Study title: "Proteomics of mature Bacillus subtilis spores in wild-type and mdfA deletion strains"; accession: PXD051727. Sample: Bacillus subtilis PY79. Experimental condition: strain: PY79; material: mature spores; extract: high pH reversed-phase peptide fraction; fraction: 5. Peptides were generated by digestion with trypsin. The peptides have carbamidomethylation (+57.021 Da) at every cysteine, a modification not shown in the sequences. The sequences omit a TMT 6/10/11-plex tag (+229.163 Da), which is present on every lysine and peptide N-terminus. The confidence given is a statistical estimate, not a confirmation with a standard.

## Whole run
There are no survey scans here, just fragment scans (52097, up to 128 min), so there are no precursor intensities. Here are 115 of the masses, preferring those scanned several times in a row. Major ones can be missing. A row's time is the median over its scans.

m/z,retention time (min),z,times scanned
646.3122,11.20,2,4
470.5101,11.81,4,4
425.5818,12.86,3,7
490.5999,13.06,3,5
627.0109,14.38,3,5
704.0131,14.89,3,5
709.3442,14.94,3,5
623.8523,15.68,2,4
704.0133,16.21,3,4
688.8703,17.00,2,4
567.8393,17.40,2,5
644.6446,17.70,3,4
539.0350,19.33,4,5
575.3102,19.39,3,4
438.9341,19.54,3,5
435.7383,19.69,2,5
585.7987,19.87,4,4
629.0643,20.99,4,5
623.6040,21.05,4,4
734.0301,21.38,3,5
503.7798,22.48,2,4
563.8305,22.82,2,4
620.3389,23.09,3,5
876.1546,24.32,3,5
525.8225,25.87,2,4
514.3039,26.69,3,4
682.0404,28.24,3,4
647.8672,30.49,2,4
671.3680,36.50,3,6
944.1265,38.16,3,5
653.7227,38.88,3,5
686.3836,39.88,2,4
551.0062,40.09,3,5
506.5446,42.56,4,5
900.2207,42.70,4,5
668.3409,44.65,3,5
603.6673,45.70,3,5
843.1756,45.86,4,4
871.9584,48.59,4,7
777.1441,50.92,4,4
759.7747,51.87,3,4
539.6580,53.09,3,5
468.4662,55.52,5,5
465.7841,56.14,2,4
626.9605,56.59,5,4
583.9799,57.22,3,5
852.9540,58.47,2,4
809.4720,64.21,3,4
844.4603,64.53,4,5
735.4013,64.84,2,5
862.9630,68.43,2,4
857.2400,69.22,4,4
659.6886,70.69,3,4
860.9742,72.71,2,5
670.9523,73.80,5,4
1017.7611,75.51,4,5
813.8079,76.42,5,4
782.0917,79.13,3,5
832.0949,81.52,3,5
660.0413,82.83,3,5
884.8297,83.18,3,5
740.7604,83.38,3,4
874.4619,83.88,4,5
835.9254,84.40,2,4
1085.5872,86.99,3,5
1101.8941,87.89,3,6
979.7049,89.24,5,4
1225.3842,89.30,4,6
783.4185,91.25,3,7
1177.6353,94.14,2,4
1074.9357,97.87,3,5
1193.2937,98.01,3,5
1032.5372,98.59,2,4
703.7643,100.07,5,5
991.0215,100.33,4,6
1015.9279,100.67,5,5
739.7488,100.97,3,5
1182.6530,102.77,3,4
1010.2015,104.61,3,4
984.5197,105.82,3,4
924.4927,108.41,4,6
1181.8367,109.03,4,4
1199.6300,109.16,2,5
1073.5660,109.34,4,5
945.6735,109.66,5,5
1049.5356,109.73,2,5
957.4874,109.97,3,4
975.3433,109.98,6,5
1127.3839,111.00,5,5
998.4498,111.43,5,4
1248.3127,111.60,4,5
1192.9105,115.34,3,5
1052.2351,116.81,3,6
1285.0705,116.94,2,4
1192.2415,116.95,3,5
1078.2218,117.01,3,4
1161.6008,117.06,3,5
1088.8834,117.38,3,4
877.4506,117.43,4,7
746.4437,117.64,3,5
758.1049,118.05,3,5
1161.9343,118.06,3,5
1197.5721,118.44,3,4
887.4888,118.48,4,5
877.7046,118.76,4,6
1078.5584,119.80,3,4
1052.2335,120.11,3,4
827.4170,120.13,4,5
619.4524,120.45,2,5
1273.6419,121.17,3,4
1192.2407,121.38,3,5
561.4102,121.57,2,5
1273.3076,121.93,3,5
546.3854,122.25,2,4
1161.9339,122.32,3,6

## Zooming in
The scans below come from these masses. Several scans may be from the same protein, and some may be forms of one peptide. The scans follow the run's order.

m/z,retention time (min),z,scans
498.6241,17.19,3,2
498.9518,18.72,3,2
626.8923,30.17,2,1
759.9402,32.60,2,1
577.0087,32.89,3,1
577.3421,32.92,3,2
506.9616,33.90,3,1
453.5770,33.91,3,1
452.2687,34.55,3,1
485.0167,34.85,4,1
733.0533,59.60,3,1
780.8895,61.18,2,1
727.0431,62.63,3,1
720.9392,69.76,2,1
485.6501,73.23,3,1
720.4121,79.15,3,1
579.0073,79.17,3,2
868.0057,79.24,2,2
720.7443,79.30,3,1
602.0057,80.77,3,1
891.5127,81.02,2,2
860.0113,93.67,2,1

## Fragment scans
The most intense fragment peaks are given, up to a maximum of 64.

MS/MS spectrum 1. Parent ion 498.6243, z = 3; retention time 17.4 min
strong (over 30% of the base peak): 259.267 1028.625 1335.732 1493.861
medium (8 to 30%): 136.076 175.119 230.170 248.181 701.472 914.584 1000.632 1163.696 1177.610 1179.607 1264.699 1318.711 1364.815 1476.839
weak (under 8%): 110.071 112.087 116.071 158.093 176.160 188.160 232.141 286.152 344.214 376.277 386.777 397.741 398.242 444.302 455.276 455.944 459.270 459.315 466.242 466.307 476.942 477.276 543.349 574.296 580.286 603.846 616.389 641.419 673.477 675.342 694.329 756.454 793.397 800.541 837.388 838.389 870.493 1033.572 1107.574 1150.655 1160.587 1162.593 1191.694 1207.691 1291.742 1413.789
Candidates, best first:
1. NKVNNYQR: 99%
Peak identities:
1493.861,prec
1028.625,b5
914.584,b4
230.170,tag ion
175.119,y1
1163.696,a6
1000.632,a5
701.472,b2
136.076,imm Y
1191.694,b6
673.477,a2
800.541,b3
694.329,y5
793.397,y6
1150.655,y7
158.093,y1-NH3
344.214,b1
286.152,y2-NH3
112.087,imm R-NH3
580.286,y4
466.242,y3

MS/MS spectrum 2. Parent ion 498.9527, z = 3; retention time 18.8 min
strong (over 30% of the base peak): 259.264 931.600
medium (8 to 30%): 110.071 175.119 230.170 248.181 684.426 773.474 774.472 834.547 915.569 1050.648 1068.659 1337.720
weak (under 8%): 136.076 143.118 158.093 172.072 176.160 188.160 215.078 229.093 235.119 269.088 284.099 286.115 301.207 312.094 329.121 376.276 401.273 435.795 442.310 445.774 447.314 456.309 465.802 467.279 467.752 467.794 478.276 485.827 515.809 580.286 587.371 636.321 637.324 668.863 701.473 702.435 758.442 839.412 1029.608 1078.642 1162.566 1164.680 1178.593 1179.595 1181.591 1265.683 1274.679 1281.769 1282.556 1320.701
Candidates, best first:
1. NKVN[Deamidated]NYQR: 45%
Peak identities:
230.170,tag ion
915.569,b4
175.119,y1
1029.608,b5
580.286,y4
136.076,imm Y
701.473,b2
158.093,y1-NH3

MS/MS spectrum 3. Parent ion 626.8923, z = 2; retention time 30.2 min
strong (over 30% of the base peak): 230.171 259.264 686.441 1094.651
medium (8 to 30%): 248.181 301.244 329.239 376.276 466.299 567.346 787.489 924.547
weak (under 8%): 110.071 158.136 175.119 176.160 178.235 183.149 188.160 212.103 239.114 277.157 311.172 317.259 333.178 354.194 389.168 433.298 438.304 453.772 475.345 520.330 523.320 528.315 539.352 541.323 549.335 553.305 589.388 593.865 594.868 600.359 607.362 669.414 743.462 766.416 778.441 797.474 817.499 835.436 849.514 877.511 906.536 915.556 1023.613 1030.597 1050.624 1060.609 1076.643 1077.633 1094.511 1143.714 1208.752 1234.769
Candidates, best first:
1. VHTPNVK: 99%
Peak identities:
686.441,y4
230.171,tag ion
329.239,b1
466.299,b2
301.244,a1
787.489,y5
376.276,y1
567.346,b3
924.547,y6
110.071,imm H
475.345,y2
239.114,HT internal
906.536,y6-H2O
438.304,a2
539.352,a3
589.388,y3
453.772,y6-H2O^2+
778.441,b5
877.511,b6
849.514,a6
669.414,y4-NH3
212.103,PN internal
549.335,b3-H2O
311.172,PNV internal

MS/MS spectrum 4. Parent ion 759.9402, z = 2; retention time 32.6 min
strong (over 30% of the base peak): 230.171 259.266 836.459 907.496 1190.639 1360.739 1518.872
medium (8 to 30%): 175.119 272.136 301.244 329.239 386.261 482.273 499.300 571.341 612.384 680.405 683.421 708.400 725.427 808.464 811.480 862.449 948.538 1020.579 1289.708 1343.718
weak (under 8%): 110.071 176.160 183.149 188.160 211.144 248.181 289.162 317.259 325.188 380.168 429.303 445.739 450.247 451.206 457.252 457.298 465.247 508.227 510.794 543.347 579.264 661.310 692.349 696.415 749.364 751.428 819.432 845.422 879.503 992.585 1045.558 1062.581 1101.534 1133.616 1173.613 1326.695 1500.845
Candidates, best first:
1. VGANHQALPINR: 99%
Peak identities:
1518.872,prec
907.496,b7
836.459,b6
230.171,tag ion
1190.639,y11
708.400,b5
499.300,y4
571.341,b4
1020.579,b8
175.119,y1
301.244,a1
482.273,y4-NH3
948.538,y8
683.421,y6
329.239,b1
386.261,b2
808.464,a6
811.480,y7
680.405,a5
272.136,y2-NH3
612.384,y5
457.298,b3
183.149,LP-CO internal
110.071,imm H
751.428,prec-NH3^2+
992.585,a8
1173.613,y11-NH3
1133.616,y10
1062.581,y9
819.432,b6-NH3
429.303,a3
211.144,LP internal
543.347,a4
325.188,PIN internal
510.794,b8^2+
879.503,a7
445.739,b7-NH3^2+
450.247,HQAL internal
380.168,NHQ internal
451.206,ANHQ internal
289.162,y2
1045.558,y9-NH3

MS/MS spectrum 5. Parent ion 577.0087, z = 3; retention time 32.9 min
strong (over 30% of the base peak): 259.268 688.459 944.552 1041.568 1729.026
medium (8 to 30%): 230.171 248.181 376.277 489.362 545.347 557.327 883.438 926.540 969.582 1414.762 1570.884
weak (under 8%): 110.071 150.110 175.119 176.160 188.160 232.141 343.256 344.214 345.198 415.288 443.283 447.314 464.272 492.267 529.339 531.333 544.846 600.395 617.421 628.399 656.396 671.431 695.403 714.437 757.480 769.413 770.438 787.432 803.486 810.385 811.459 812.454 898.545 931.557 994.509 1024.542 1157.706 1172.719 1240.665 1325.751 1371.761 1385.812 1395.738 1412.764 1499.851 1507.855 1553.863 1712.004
Candidates, best first:
1. NVNVNRDAQIK: 99%
Peak identities:
1041.568,b7
688.459,y4
1729.026,prec
230.171,tag ion
376.277,y1
557.327,b3
926.540,b6
489.362,y2
344.214,b1
656.396,b4
770.438,b5
617.421,y3
443.283,b2
803.486,y5
1024.542,b7-NH3
898.545,a6
1240.665,b9
628.399,a4
600.395,y3-NH3
415.288,a2
671.431,y4-NH3
1385.812,y10

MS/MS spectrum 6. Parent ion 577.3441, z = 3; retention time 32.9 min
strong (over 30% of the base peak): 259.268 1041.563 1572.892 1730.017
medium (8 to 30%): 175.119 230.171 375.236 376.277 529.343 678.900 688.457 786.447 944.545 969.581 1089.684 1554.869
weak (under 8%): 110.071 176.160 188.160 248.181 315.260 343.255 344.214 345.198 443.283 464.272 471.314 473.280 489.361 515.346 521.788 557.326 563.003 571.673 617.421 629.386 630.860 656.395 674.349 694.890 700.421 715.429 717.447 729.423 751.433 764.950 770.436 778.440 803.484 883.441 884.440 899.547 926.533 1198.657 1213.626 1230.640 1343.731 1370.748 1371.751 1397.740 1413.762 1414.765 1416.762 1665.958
Candidates, best first:
1. NVNVNRDAQIK at M+1: 99%
Peak identities:
1041.563,b7
230.171,tag ion
688.457,y4
376.277,y1
557.326,b3
926.533,b6
489.361,y2
656.395,b4
443.283,b2
344.214,b1
770.436,b5
617.421,y3
803.484,y5

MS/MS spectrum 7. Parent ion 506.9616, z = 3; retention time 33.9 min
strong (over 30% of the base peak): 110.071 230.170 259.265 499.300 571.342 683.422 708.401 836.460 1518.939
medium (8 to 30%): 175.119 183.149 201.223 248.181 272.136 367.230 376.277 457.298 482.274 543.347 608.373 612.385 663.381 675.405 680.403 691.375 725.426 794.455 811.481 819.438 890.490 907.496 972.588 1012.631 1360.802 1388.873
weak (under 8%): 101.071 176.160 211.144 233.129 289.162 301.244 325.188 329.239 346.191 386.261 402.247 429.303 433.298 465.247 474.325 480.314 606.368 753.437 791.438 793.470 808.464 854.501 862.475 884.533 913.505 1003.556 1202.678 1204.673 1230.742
The same neutral mass as scan 4, in a different charge state. Recurring here: that scan's b6, b7, y1, y2, y4, y5, y6 and y7.
Candidates, best first:
1. VGANHQALPINR: 99%
Peak identities:
571.342,b4
499.300,y4
683.422,y6
708.401,b5
110.071,imm H
230.170,tag ion
836.460,b6
811.481,y7
680.403,a5
612.385,y5
819.438,b6-NH3
457.298,b3
482.274,y4-NH3
794.455,y7-NH3
907.496,b7
691.375,b5-NH3
175.119,y1
543.347,a4
272.136,y2-NH3
183.149,LP-CO internal
386.261,b2
808.464,a6
329.239,b1
101.071,imm Q
346.191,b5-NH3^2+
429.303,a3
211.144,LP internal
325.188,PIN internal
301.244,a1
402.247,y3
1003.556,b8-NH3
289.162,y2

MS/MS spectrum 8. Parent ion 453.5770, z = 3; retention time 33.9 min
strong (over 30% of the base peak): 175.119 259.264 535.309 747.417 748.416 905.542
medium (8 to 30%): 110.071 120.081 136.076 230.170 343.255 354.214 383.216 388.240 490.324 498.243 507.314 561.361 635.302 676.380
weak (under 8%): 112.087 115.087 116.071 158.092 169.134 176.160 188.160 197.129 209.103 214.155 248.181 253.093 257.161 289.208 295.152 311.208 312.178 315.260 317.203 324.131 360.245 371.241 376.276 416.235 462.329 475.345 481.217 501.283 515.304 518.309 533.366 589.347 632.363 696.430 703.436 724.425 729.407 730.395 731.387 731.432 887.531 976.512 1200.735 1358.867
Candidates, best first:
1. LFAYHDAHR: 99%
Peak identities:
175.119,y1
110.071,imm H
230.170,tag ion
490.324,b2
561.361,b3
343.255,b1
498.243,y4
136.076,imm Y
383.216,y3
635.302,y5
120.081,imm F
724.425,b4
696.430,a4
158.092,y1-NH3
533.366,a3
315.260,a1
976.512,b6
462.329,a2
324.131,HDA internal
112.087,imm R-NH3
295.152,y2-NH3
481.217,y4-NH3
312.178,y2

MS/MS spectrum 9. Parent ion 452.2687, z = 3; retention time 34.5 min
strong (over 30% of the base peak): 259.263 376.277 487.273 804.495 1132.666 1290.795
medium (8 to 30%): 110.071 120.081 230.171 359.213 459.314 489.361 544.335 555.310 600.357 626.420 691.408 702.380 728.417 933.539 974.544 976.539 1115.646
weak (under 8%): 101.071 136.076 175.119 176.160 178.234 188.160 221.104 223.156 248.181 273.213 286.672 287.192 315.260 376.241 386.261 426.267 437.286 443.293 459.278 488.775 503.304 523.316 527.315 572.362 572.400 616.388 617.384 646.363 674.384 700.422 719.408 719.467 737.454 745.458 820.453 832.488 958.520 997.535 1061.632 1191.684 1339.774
Candidates, best first:
1. GREFIM[Oxidation]K: 90%
Peak identities:
804.495,a5
376.277,y1
230.171,tag ion
459.314,y2-CH4SO
691.408,a4
555.310,b3-NH3
702.380,b4-NH3
120.081,imm F
544.335,a3
286.672,b3^2+
572.400,y3-CH4SO
523.316,y2
443.293,b2
426.267,b2-NH3
719.467,y4-CH4SO
719.408,b4
832.488,b5
287.192,b1

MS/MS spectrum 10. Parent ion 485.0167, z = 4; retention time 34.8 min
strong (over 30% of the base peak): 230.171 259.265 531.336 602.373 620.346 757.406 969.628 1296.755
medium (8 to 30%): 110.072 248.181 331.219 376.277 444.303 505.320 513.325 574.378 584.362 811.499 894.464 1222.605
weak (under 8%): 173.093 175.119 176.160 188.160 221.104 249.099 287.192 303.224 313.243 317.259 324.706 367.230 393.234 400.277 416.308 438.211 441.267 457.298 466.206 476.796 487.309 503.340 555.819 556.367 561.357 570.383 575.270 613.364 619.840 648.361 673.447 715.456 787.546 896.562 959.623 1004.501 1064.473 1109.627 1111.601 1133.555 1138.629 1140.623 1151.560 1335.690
Candidates, best first:
1. TLSAIAEQHHDEK: 99%
Peak identities:
757.406,y4
602.373,b4
531.336,b3
620.346,y3
230.171,tag ion
1222.605,y8
110.072,imm H
376.277,y1
513.325,b3-H2O
505.320,y2
894.464,y5
444.303,b2
574.378,a4
331.219,b1
584.362,b4-H2O
1133.555,y7-H2O
1335.690,y9
503.340,a3
715.456,b5
487.309,y2-H2O
466.206,AEQH internal
1151.560,y7
416.308,a2
303.224,a1

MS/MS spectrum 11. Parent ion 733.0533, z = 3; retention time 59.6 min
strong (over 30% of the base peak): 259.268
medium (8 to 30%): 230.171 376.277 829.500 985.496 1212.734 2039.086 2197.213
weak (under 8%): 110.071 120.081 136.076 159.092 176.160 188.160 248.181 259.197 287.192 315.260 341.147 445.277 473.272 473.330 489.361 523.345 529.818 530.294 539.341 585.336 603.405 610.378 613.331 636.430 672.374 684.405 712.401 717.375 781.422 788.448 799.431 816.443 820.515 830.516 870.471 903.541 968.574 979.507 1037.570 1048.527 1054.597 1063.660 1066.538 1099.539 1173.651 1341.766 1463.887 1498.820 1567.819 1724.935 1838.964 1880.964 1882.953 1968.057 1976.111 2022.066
Candidates, best first:
1. QNTSGVYSYM[Oxidation]PLAYK at M+1: 90%
Peak identities:
230.171,tag ion
376.277,y1
816.443,b6
717.375,b5
136.076,imm Y
820.515,y5
610.378,y3
539.341,y2
1048.527,b8-H2O
788.448,a6
1066.538,b8
979.507,b7

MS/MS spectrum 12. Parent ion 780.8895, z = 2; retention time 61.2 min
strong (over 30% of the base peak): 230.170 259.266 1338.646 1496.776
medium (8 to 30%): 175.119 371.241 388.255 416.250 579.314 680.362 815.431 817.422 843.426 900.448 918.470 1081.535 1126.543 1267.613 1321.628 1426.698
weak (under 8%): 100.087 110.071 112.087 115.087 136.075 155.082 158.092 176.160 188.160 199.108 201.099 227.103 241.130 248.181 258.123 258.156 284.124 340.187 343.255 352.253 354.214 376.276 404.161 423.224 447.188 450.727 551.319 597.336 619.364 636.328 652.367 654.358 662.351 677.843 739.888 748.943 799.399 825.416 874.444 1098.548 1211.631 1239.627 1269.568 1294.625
Candidates, best first:
1. WYTYGPELM[Oxidation]R: 99%
Peak identities:
230.170,tag ion
900.448,b5
1081.535,y9-CH4SO
416.250,b1
680.362,b3
1126.543,b7
579.314,b2
175.119,y1
388.255,a1
843.426,b4
918.470,y8-CH4SO
817.422,y7-CH4SO
815.431,a4
371.241,y3-CH4SO
1098.548,a7
654.358,y6-CH4SO
136.075,imm Y
284.124,GPE internal
551.319,a2
662.351,b3-H2O
158.092,y1-NH3
597.336,y5-CH4SO
825.416,b4-H2O
340.187,PEL internal
652.367,a3
258.156,y2-CH4SO
1211.631,a8
447.188,YGPE internal
1239.627,b8
112.087,imm R-NH3

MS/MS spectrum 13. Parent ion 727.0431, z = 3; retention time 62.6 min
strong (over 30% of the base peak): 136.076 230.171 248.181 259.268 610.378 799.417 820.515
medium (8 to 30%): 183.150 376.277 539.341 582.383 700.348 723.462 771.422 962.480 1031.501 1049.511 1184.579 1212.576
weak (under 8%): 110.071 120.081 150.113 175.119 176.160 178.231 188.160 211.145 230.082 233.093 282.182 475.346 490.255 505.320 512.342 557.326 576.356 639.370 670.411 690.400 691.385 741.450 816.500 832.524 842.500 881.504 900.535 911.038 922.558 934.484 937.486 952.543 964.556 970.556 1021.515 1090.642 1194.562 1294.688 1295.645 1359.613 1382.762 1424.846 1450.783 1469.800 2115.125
Candidates, best first:
1. QN[Ammonia-loss]TSGVYSYM[Oxidation]PLAYK: 40%
2. Q[Ammonia-loss]NTSGVYSYM[Oxidation]PLAYK: 35%
Positional isomers that this scan does not fully resolve.
Peak identities (best match):
799.417,b6
820.515,y5
230.171,tag ion
136.076,imm Y
610.378,y3
376.277,y1
1031.501,b8-H2O
1049.511,b8
539.341,y2
771.422,a6
962.480,b7
700.348,b5
183.150,PL-CO internal
1212.576,b9
723.462,y4
1184.579,a9
934.484,a7
1021.515,a8
211.145,PL internal
1194.562,b9-H2O
1359.613,b10
282.182,PLA internal

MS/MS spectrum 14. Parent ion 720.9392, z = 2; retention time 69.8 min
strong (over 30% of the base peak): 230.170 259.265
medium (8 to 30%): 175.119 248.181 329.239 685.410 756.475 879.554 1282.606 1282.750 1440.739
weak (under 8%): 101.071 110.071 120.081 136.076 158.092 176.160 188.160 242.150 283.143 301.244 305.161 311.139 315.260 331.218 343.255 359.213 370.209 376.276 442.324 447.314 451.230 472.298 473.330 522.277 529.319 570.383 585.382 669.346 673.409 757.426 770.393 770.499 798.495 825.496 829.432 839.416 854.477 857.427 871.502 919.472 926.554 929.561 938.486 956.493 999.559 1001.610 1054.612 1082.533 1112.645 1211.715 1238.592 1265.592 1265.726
Candidates, best first:
1. VIQN[Deamidated]IQQIVR: 99%
Peak identities:
230.170,tag ion
756.475,y6
685.410,b4
175.119,y1
329.239,b1
871.502,y7
301.244,a1
1112.645,y9
798.495,b5
442.324,b2
570.383,b3
999.559,y8
926.554,b6
1054.612,b7
158.092,y1-NH3
370.209,IQQ internal
101.071,imm Q
770.499,a5
854.477,y7-NH3

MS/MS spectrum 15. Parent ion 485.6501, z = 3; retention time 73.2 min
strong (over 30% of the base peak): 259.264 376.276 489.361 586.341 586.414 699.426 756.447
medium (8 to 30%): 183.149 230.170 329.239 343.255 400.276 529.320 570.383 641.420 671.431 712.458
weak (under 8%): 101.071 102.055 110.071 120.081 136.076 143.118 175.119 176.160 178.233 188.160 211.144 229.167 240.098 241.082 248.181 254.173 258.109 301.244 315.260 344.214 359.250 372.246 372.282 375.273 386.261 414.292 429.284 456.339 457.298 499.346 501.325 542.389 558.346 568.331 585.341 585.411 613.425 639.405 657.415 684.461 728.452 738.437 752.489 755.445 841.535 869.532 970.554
Candidates, best first:
1. VAEGLGLPIK: 99%
Peak identities:
756.447,b6
586.414,y3
376.276,y1
586.341,b4
489.361,y2
699.426,b5
230.170,tag ion
671.431,a5
183.149,LP-CO internal
529.320,b3
329.239,b1
400.276,b2
841.535,a7
301.244,a1
869.532,b7
568.331,b4-H2O
728.452,a6
501.325,a3
211.144,LP internal
258.109,AEG internal
102.055,imm E
372.282,a2
240.098,AEG-H2O internal
558.346,a4
738.437,b6-H2O
359.250,y1-NH3

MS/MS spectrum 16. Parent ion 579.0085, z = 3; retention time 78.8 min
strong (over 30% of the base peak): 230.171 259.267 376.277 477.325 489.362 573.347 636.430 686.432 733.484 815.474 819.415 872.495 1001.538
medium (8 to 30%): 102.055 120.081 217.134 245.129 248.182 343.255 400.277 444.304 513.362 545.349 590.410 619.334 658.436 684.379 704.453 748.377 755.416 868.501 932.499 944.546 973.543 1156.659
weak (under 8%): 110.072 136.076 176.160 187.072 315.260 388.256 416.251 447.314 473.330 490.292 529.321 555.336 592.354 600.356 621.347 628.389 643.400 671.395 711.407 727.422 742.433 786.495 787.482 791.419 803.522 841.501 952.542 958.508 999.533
Candidates, best first:
1. M[Oxidation]IEEAIVNLTK: 95%
Peak identities:
376.277,y1
230.171,tag ion
819.415,b5
477.325,y2
748.377,b4
755.416,b5-CH4SO
932.499,b6
704.453,y4
102.055,imm E
868.501,b6-CH4SO
684.379,b4-CH4SO
590.410,y3
619.334,b3
671.395,y10-NH3^2+
490.292,b2
803.522,y5
555.336,b3-CH4SO
786.495,y5-NH3
791.419,a5
Likely co-fragmented peptide: LTEIEGEPFLK (3+, m/z 578.67): b2 444.304, y2 489.362, b3 573.347, y3 636.430, b4 686.432, y4 733.484, b5 815.474, b6 872.495, b7 1001.538

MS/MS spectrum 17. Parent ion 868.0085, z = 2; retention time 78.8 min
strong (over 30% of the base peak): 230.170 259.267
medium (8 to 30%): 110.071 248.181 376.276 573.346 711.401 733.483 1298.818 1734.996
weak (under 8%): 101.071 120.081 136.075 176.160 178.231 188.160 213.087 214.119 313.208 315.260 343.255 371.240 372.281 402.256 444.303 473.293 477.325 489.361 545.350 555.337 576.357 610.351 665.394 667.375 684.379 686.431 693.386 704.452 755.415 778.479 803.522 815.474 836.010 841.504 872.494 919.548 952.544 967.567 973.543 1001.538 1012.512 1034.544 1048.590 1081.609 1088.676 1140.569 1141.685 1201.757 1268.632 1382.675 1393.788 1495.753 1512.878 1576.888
Candidates, best first:
1. LTEIEGEPFLK at M+1: 90%
Peak identities:
230.170,tag ion
376.276,y1
733.483,y4
573.346,b3
315.260,a1
343.255,b1
489.361,y2
1001.538,b7
444.303,b2
815.474,b5
686.431,b4
120.081,imm F
545.350,a3
872.494,b6
555.337,b3-H2O
919.548,y6
973.543,a7
1048.590,y7

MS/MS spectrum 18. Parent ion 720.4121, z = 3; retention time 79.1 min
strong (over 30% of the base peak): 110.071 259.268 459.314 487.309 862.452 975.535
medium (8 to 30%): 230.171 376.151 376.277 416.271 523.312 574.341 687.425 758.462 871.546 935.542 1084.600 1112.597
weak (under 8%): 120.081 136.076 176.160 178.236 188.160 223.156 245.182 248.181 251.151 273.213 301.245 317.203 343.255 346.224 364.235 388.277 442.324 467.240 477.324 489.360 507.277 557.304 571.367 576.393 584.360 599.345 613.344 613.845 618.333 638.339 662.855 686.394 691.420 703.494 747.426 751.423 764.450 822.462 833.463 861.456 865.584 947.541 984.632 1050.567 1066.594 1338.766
Candidates, best first:
1. SVAPYDLHILALNM[Oxidation]K: 99%
Peak identities:
862.452,b6
975.535,b7
110.071,imm H
459.314,a3
487.309,b3
1112.597,b8
230.171,tag ion
376.277,y1
416.271,b2
376.151,PYD internal
1084.600,a8
523.312,y2
251.151,LH internal
223.156,LH-CO internal
317.203,b1
747.426,b5
947.541,a7
584.360,b4
364.235,LHI internal
1338.766,b10
388.277,a2
613.344,b9^2+
136.076,imm Y

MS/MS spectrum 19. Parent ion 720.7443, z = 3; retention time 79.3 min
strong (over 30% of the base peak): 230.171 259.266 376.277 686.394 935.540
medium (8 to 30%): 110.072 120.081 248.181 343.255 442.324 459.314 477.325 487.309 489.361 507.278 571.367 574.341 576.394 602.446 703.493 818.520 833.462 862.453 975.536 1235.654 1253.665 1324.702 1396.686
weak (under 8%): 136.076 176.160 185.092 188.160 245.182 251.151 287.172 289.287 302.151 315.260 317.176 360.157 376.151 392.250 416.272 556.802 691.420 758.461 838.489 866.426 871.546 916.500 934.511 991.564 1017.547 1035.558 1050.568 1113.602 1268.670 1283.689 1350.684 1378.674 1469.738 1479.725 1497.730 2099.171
Compared with scan 18, the neutral mass is about 1.00 Da heavier. The peaks in common include that scan's b2, b3, b6, b7 and y1.
Candidates, best first:
1. SVAPYDLHILALN[Deamidated]M[Oxidation]K: 85%
Peak identities:
935.540,y6
230.171,tag ion
376.277,y1
862.453,b6
110.072,imm H
975.536,b7
459.314,a3
487.309,b3
574.341,y3-CH4SO
136.076,imm Y
758.461,y5-CH4SO
871.546,y6-CH4SO
416.272,b2
376.151,PYD internal
556.802,b8^2+

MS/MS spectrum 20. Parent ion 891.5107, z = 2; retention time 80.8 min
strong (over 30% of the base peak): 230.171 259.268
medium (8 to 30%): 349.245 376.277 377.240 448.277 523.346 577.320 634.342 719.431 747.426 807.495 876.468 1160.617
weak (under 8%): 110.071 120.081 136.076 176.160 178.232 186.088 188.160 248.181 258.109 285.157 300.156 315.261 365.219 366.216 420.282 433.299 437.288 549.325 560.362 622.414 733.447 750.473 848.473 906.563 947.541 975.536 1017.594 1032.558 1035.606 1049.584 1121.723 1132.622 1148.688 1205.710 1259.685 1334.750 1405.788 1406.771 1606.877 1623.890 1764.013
Candidates, best first:
1. FAEGIEVGQVFK: 99%
Peak identities:
230.171,tag ion
876.468,b6
634.342,b4
377.240,b1
376.277,y1
523.346,y2
577.320,b3
747.426,b5
807.495,y5
448.277,b2
349.245,a1
1160.617,b9
719.431,a5
975.536,b7
622.414,y3
906.563,y6
1032.558,b8
549.325,a3
848.473,a6
1035.606,y7
1205.710,y9
420.282,a2
1132.622,a9
1259.685,b10
285.157,VGQ internal
750.473,y4
120.081,imm F
947.541,a7
1405.788,y11
186.088,GQ internal
1148.688,y8
300.156,EGI internal
733.447,y4-NH3
258.109,AEG internal
1334.750,y10
1017.594,y7-H2O

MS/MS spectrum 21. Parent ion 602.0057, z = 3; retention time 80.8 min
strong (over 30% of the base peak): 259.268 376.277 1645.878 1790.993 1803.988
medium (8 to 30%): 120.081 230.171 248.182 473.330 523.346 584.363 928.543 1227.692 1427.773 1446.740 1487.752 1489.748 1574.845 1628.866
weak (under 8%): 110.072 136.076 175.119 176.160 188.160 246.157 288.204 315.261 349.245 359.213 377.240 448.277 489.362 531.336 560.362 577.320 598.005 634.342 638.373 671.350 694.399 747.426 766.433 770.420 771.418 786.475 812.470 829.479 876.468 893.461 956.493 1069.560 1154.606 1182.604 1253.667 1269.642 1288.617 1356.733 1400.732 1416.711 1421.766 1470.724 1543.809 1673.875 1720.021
Candidates, best first: unidentified

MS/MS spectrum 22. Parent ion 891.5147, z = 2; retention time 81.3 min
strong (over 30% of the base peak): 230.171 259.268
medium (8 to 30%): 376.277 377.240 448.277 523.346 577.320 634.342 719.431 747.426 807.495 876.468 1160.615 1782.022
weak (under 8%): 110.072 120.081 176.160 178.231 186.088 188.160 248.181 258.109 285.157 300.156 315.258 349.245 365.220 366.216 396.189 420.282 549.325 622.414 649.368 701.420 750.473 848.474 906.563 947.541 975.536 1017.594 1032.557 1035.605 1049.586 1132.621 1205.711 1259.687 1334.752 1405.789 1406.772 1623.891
Same precursor as scan 20. Recurring here: that scan's y3, y4, y5, y6, y7, y9, y10 and y11.
Candidates, best first:
1. FAEGIEVGQVFK: 99%
Peak identities:
230.171,tag ion
876.468,b6
634.342,b4
1782.022,prec
523.346,y2
377.240,b1
577.320,b3
747.426,b5
376.277,y1
807.495,y5
448.277,b2
719.431,a5
1160.615,b9
349.245,a1
975.536,b7
622.414,y3
906.563,y6
1032.557,b8
549.325,a3
848.474,a6
1205.711,y9
420.282,a2
1035.605,y7
1132.621,a9
1259.687,b10
285.157,VGQ internal
750.473,y4
1405.789,y11
947.541,a7
186.088,GQ internal
1334.752,y10
120.081,imm F
300.156,EGI internal
1017.594,y7-H2O
258.109,AEG internal

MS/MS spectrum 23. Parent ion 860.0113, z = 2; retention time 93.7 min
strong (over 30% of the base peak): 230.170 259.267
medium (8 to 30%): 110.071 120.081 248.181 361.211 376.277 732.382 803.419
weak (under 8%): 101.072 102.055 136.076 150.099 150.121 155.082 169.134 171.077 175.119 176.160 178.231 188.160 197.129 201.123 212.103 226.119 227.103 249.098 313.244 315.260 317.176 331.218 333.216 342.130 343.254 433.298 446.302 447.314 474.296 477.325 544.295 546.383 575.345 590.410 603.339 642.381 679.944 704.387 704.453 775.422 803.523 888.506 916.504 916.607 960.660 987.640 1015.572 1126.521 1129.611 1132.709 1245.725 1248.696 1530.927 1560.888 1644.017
Relative to scan 16, the neutral mass is about 16.00 Da lighter. Recurring here: that scan's y1, y2, y3, y4 and y5. Shifted by that mass: scan 16's b2 to 474.296, b3 to 603.339, b4 to 732.382, b5 to 803.419, b6 to 916.504.
Candidates, best first:
1. MIEEAIVNLTK: 99%
Peak identities:
230.170,tag ion
803.419,b5
376.277,y1
732.382,b4
361.211,b1
916.504,b6
704.453,y4
603.339,b3
803.523,y5
1015.572,b7
333.216,a1
477.325,y2
474.296,b2
775.422,a5
1129.611,b8
704.387,a4
590.410,y3
888.506,a6
987.640,y7
916.607,y6
102.055,imm E
446.302,a2
575.345,a3
1245.725,y9

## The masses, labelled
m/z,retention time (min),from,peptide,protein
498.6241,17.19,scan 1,NKVNNYQR,katA
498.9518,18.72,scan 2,NKVN[Deamidated]NYQR (only a guess),"katA, if the peptide is right"
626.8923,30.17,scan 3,VHTPNVK,proS
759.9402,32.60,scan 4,VGANHQALPINR,katA
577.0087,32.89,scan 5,NVNVNRDAQIK,proS
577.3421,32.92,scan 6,NVNVNRDAQIK at M+1,proS
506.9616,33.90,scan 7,VGANHQALPINR,katA
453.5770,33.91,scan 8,LFAYHDAHR,katA
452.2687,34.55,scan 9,GREFIM[Oxidation]K,proS
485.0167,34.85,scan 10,TLSAIAEQHHDEK,proS
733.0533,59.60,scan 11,QNTSGVYSYM[Oxidation]PLAYK at M+1,proS
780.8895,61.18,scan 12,WYTYGPELM[Oxidation]R,proS
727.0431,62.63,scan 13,QN[Ammonia-loss]TSGVYSYM[Oxidation]PLAYK (only a guess),"proS, if the peptide is right"
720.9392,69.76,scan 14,VIQN[Deamidated]IQQIVR,proS
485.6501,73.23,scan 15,VAEGLGLPIK,katA
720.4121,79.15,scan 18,SVAPYDLHILALNM[Oxidation]K,proS
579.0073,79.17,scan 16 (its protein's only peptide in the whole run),M[Oxidation]IEEAIVNLTK,pncA (rests on one peptide)
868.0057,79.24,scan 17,LTEIEGEPFLK at M+1,cotS
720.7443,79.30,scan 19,SVAPYDLHILALN[Deamidated]M[Oxidation]K,proS
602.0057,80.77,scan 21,unlabelled,-
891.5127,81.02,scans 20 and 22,FAEGIEVGQVFK,proS
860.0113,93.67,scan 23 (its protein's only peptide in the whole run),MIEEAIVNLTK,pncA (rests on one peptide)

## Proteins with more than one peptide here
- Scans 1, 4, 7, 8 and 15: 4 peptides of Vegetative catalase (katA, P26901). These scans cover residues 334-342, 345-356, 359-366 and 471-480 of its 483 residues. Scan 2 may belong here too.
- Scans 3, 5, 6, 9, 10, 11, 12, 14, 18, 19, 20 and 22: 9 peptides of Proline--tRNA ligase (proS, O31755). These scans cover residues 34-58, 86-95, 152-158, 255-261, 369-379, 402-413, 448-460 and 467-481 of its 564 residues. Scan 13 may belong here too.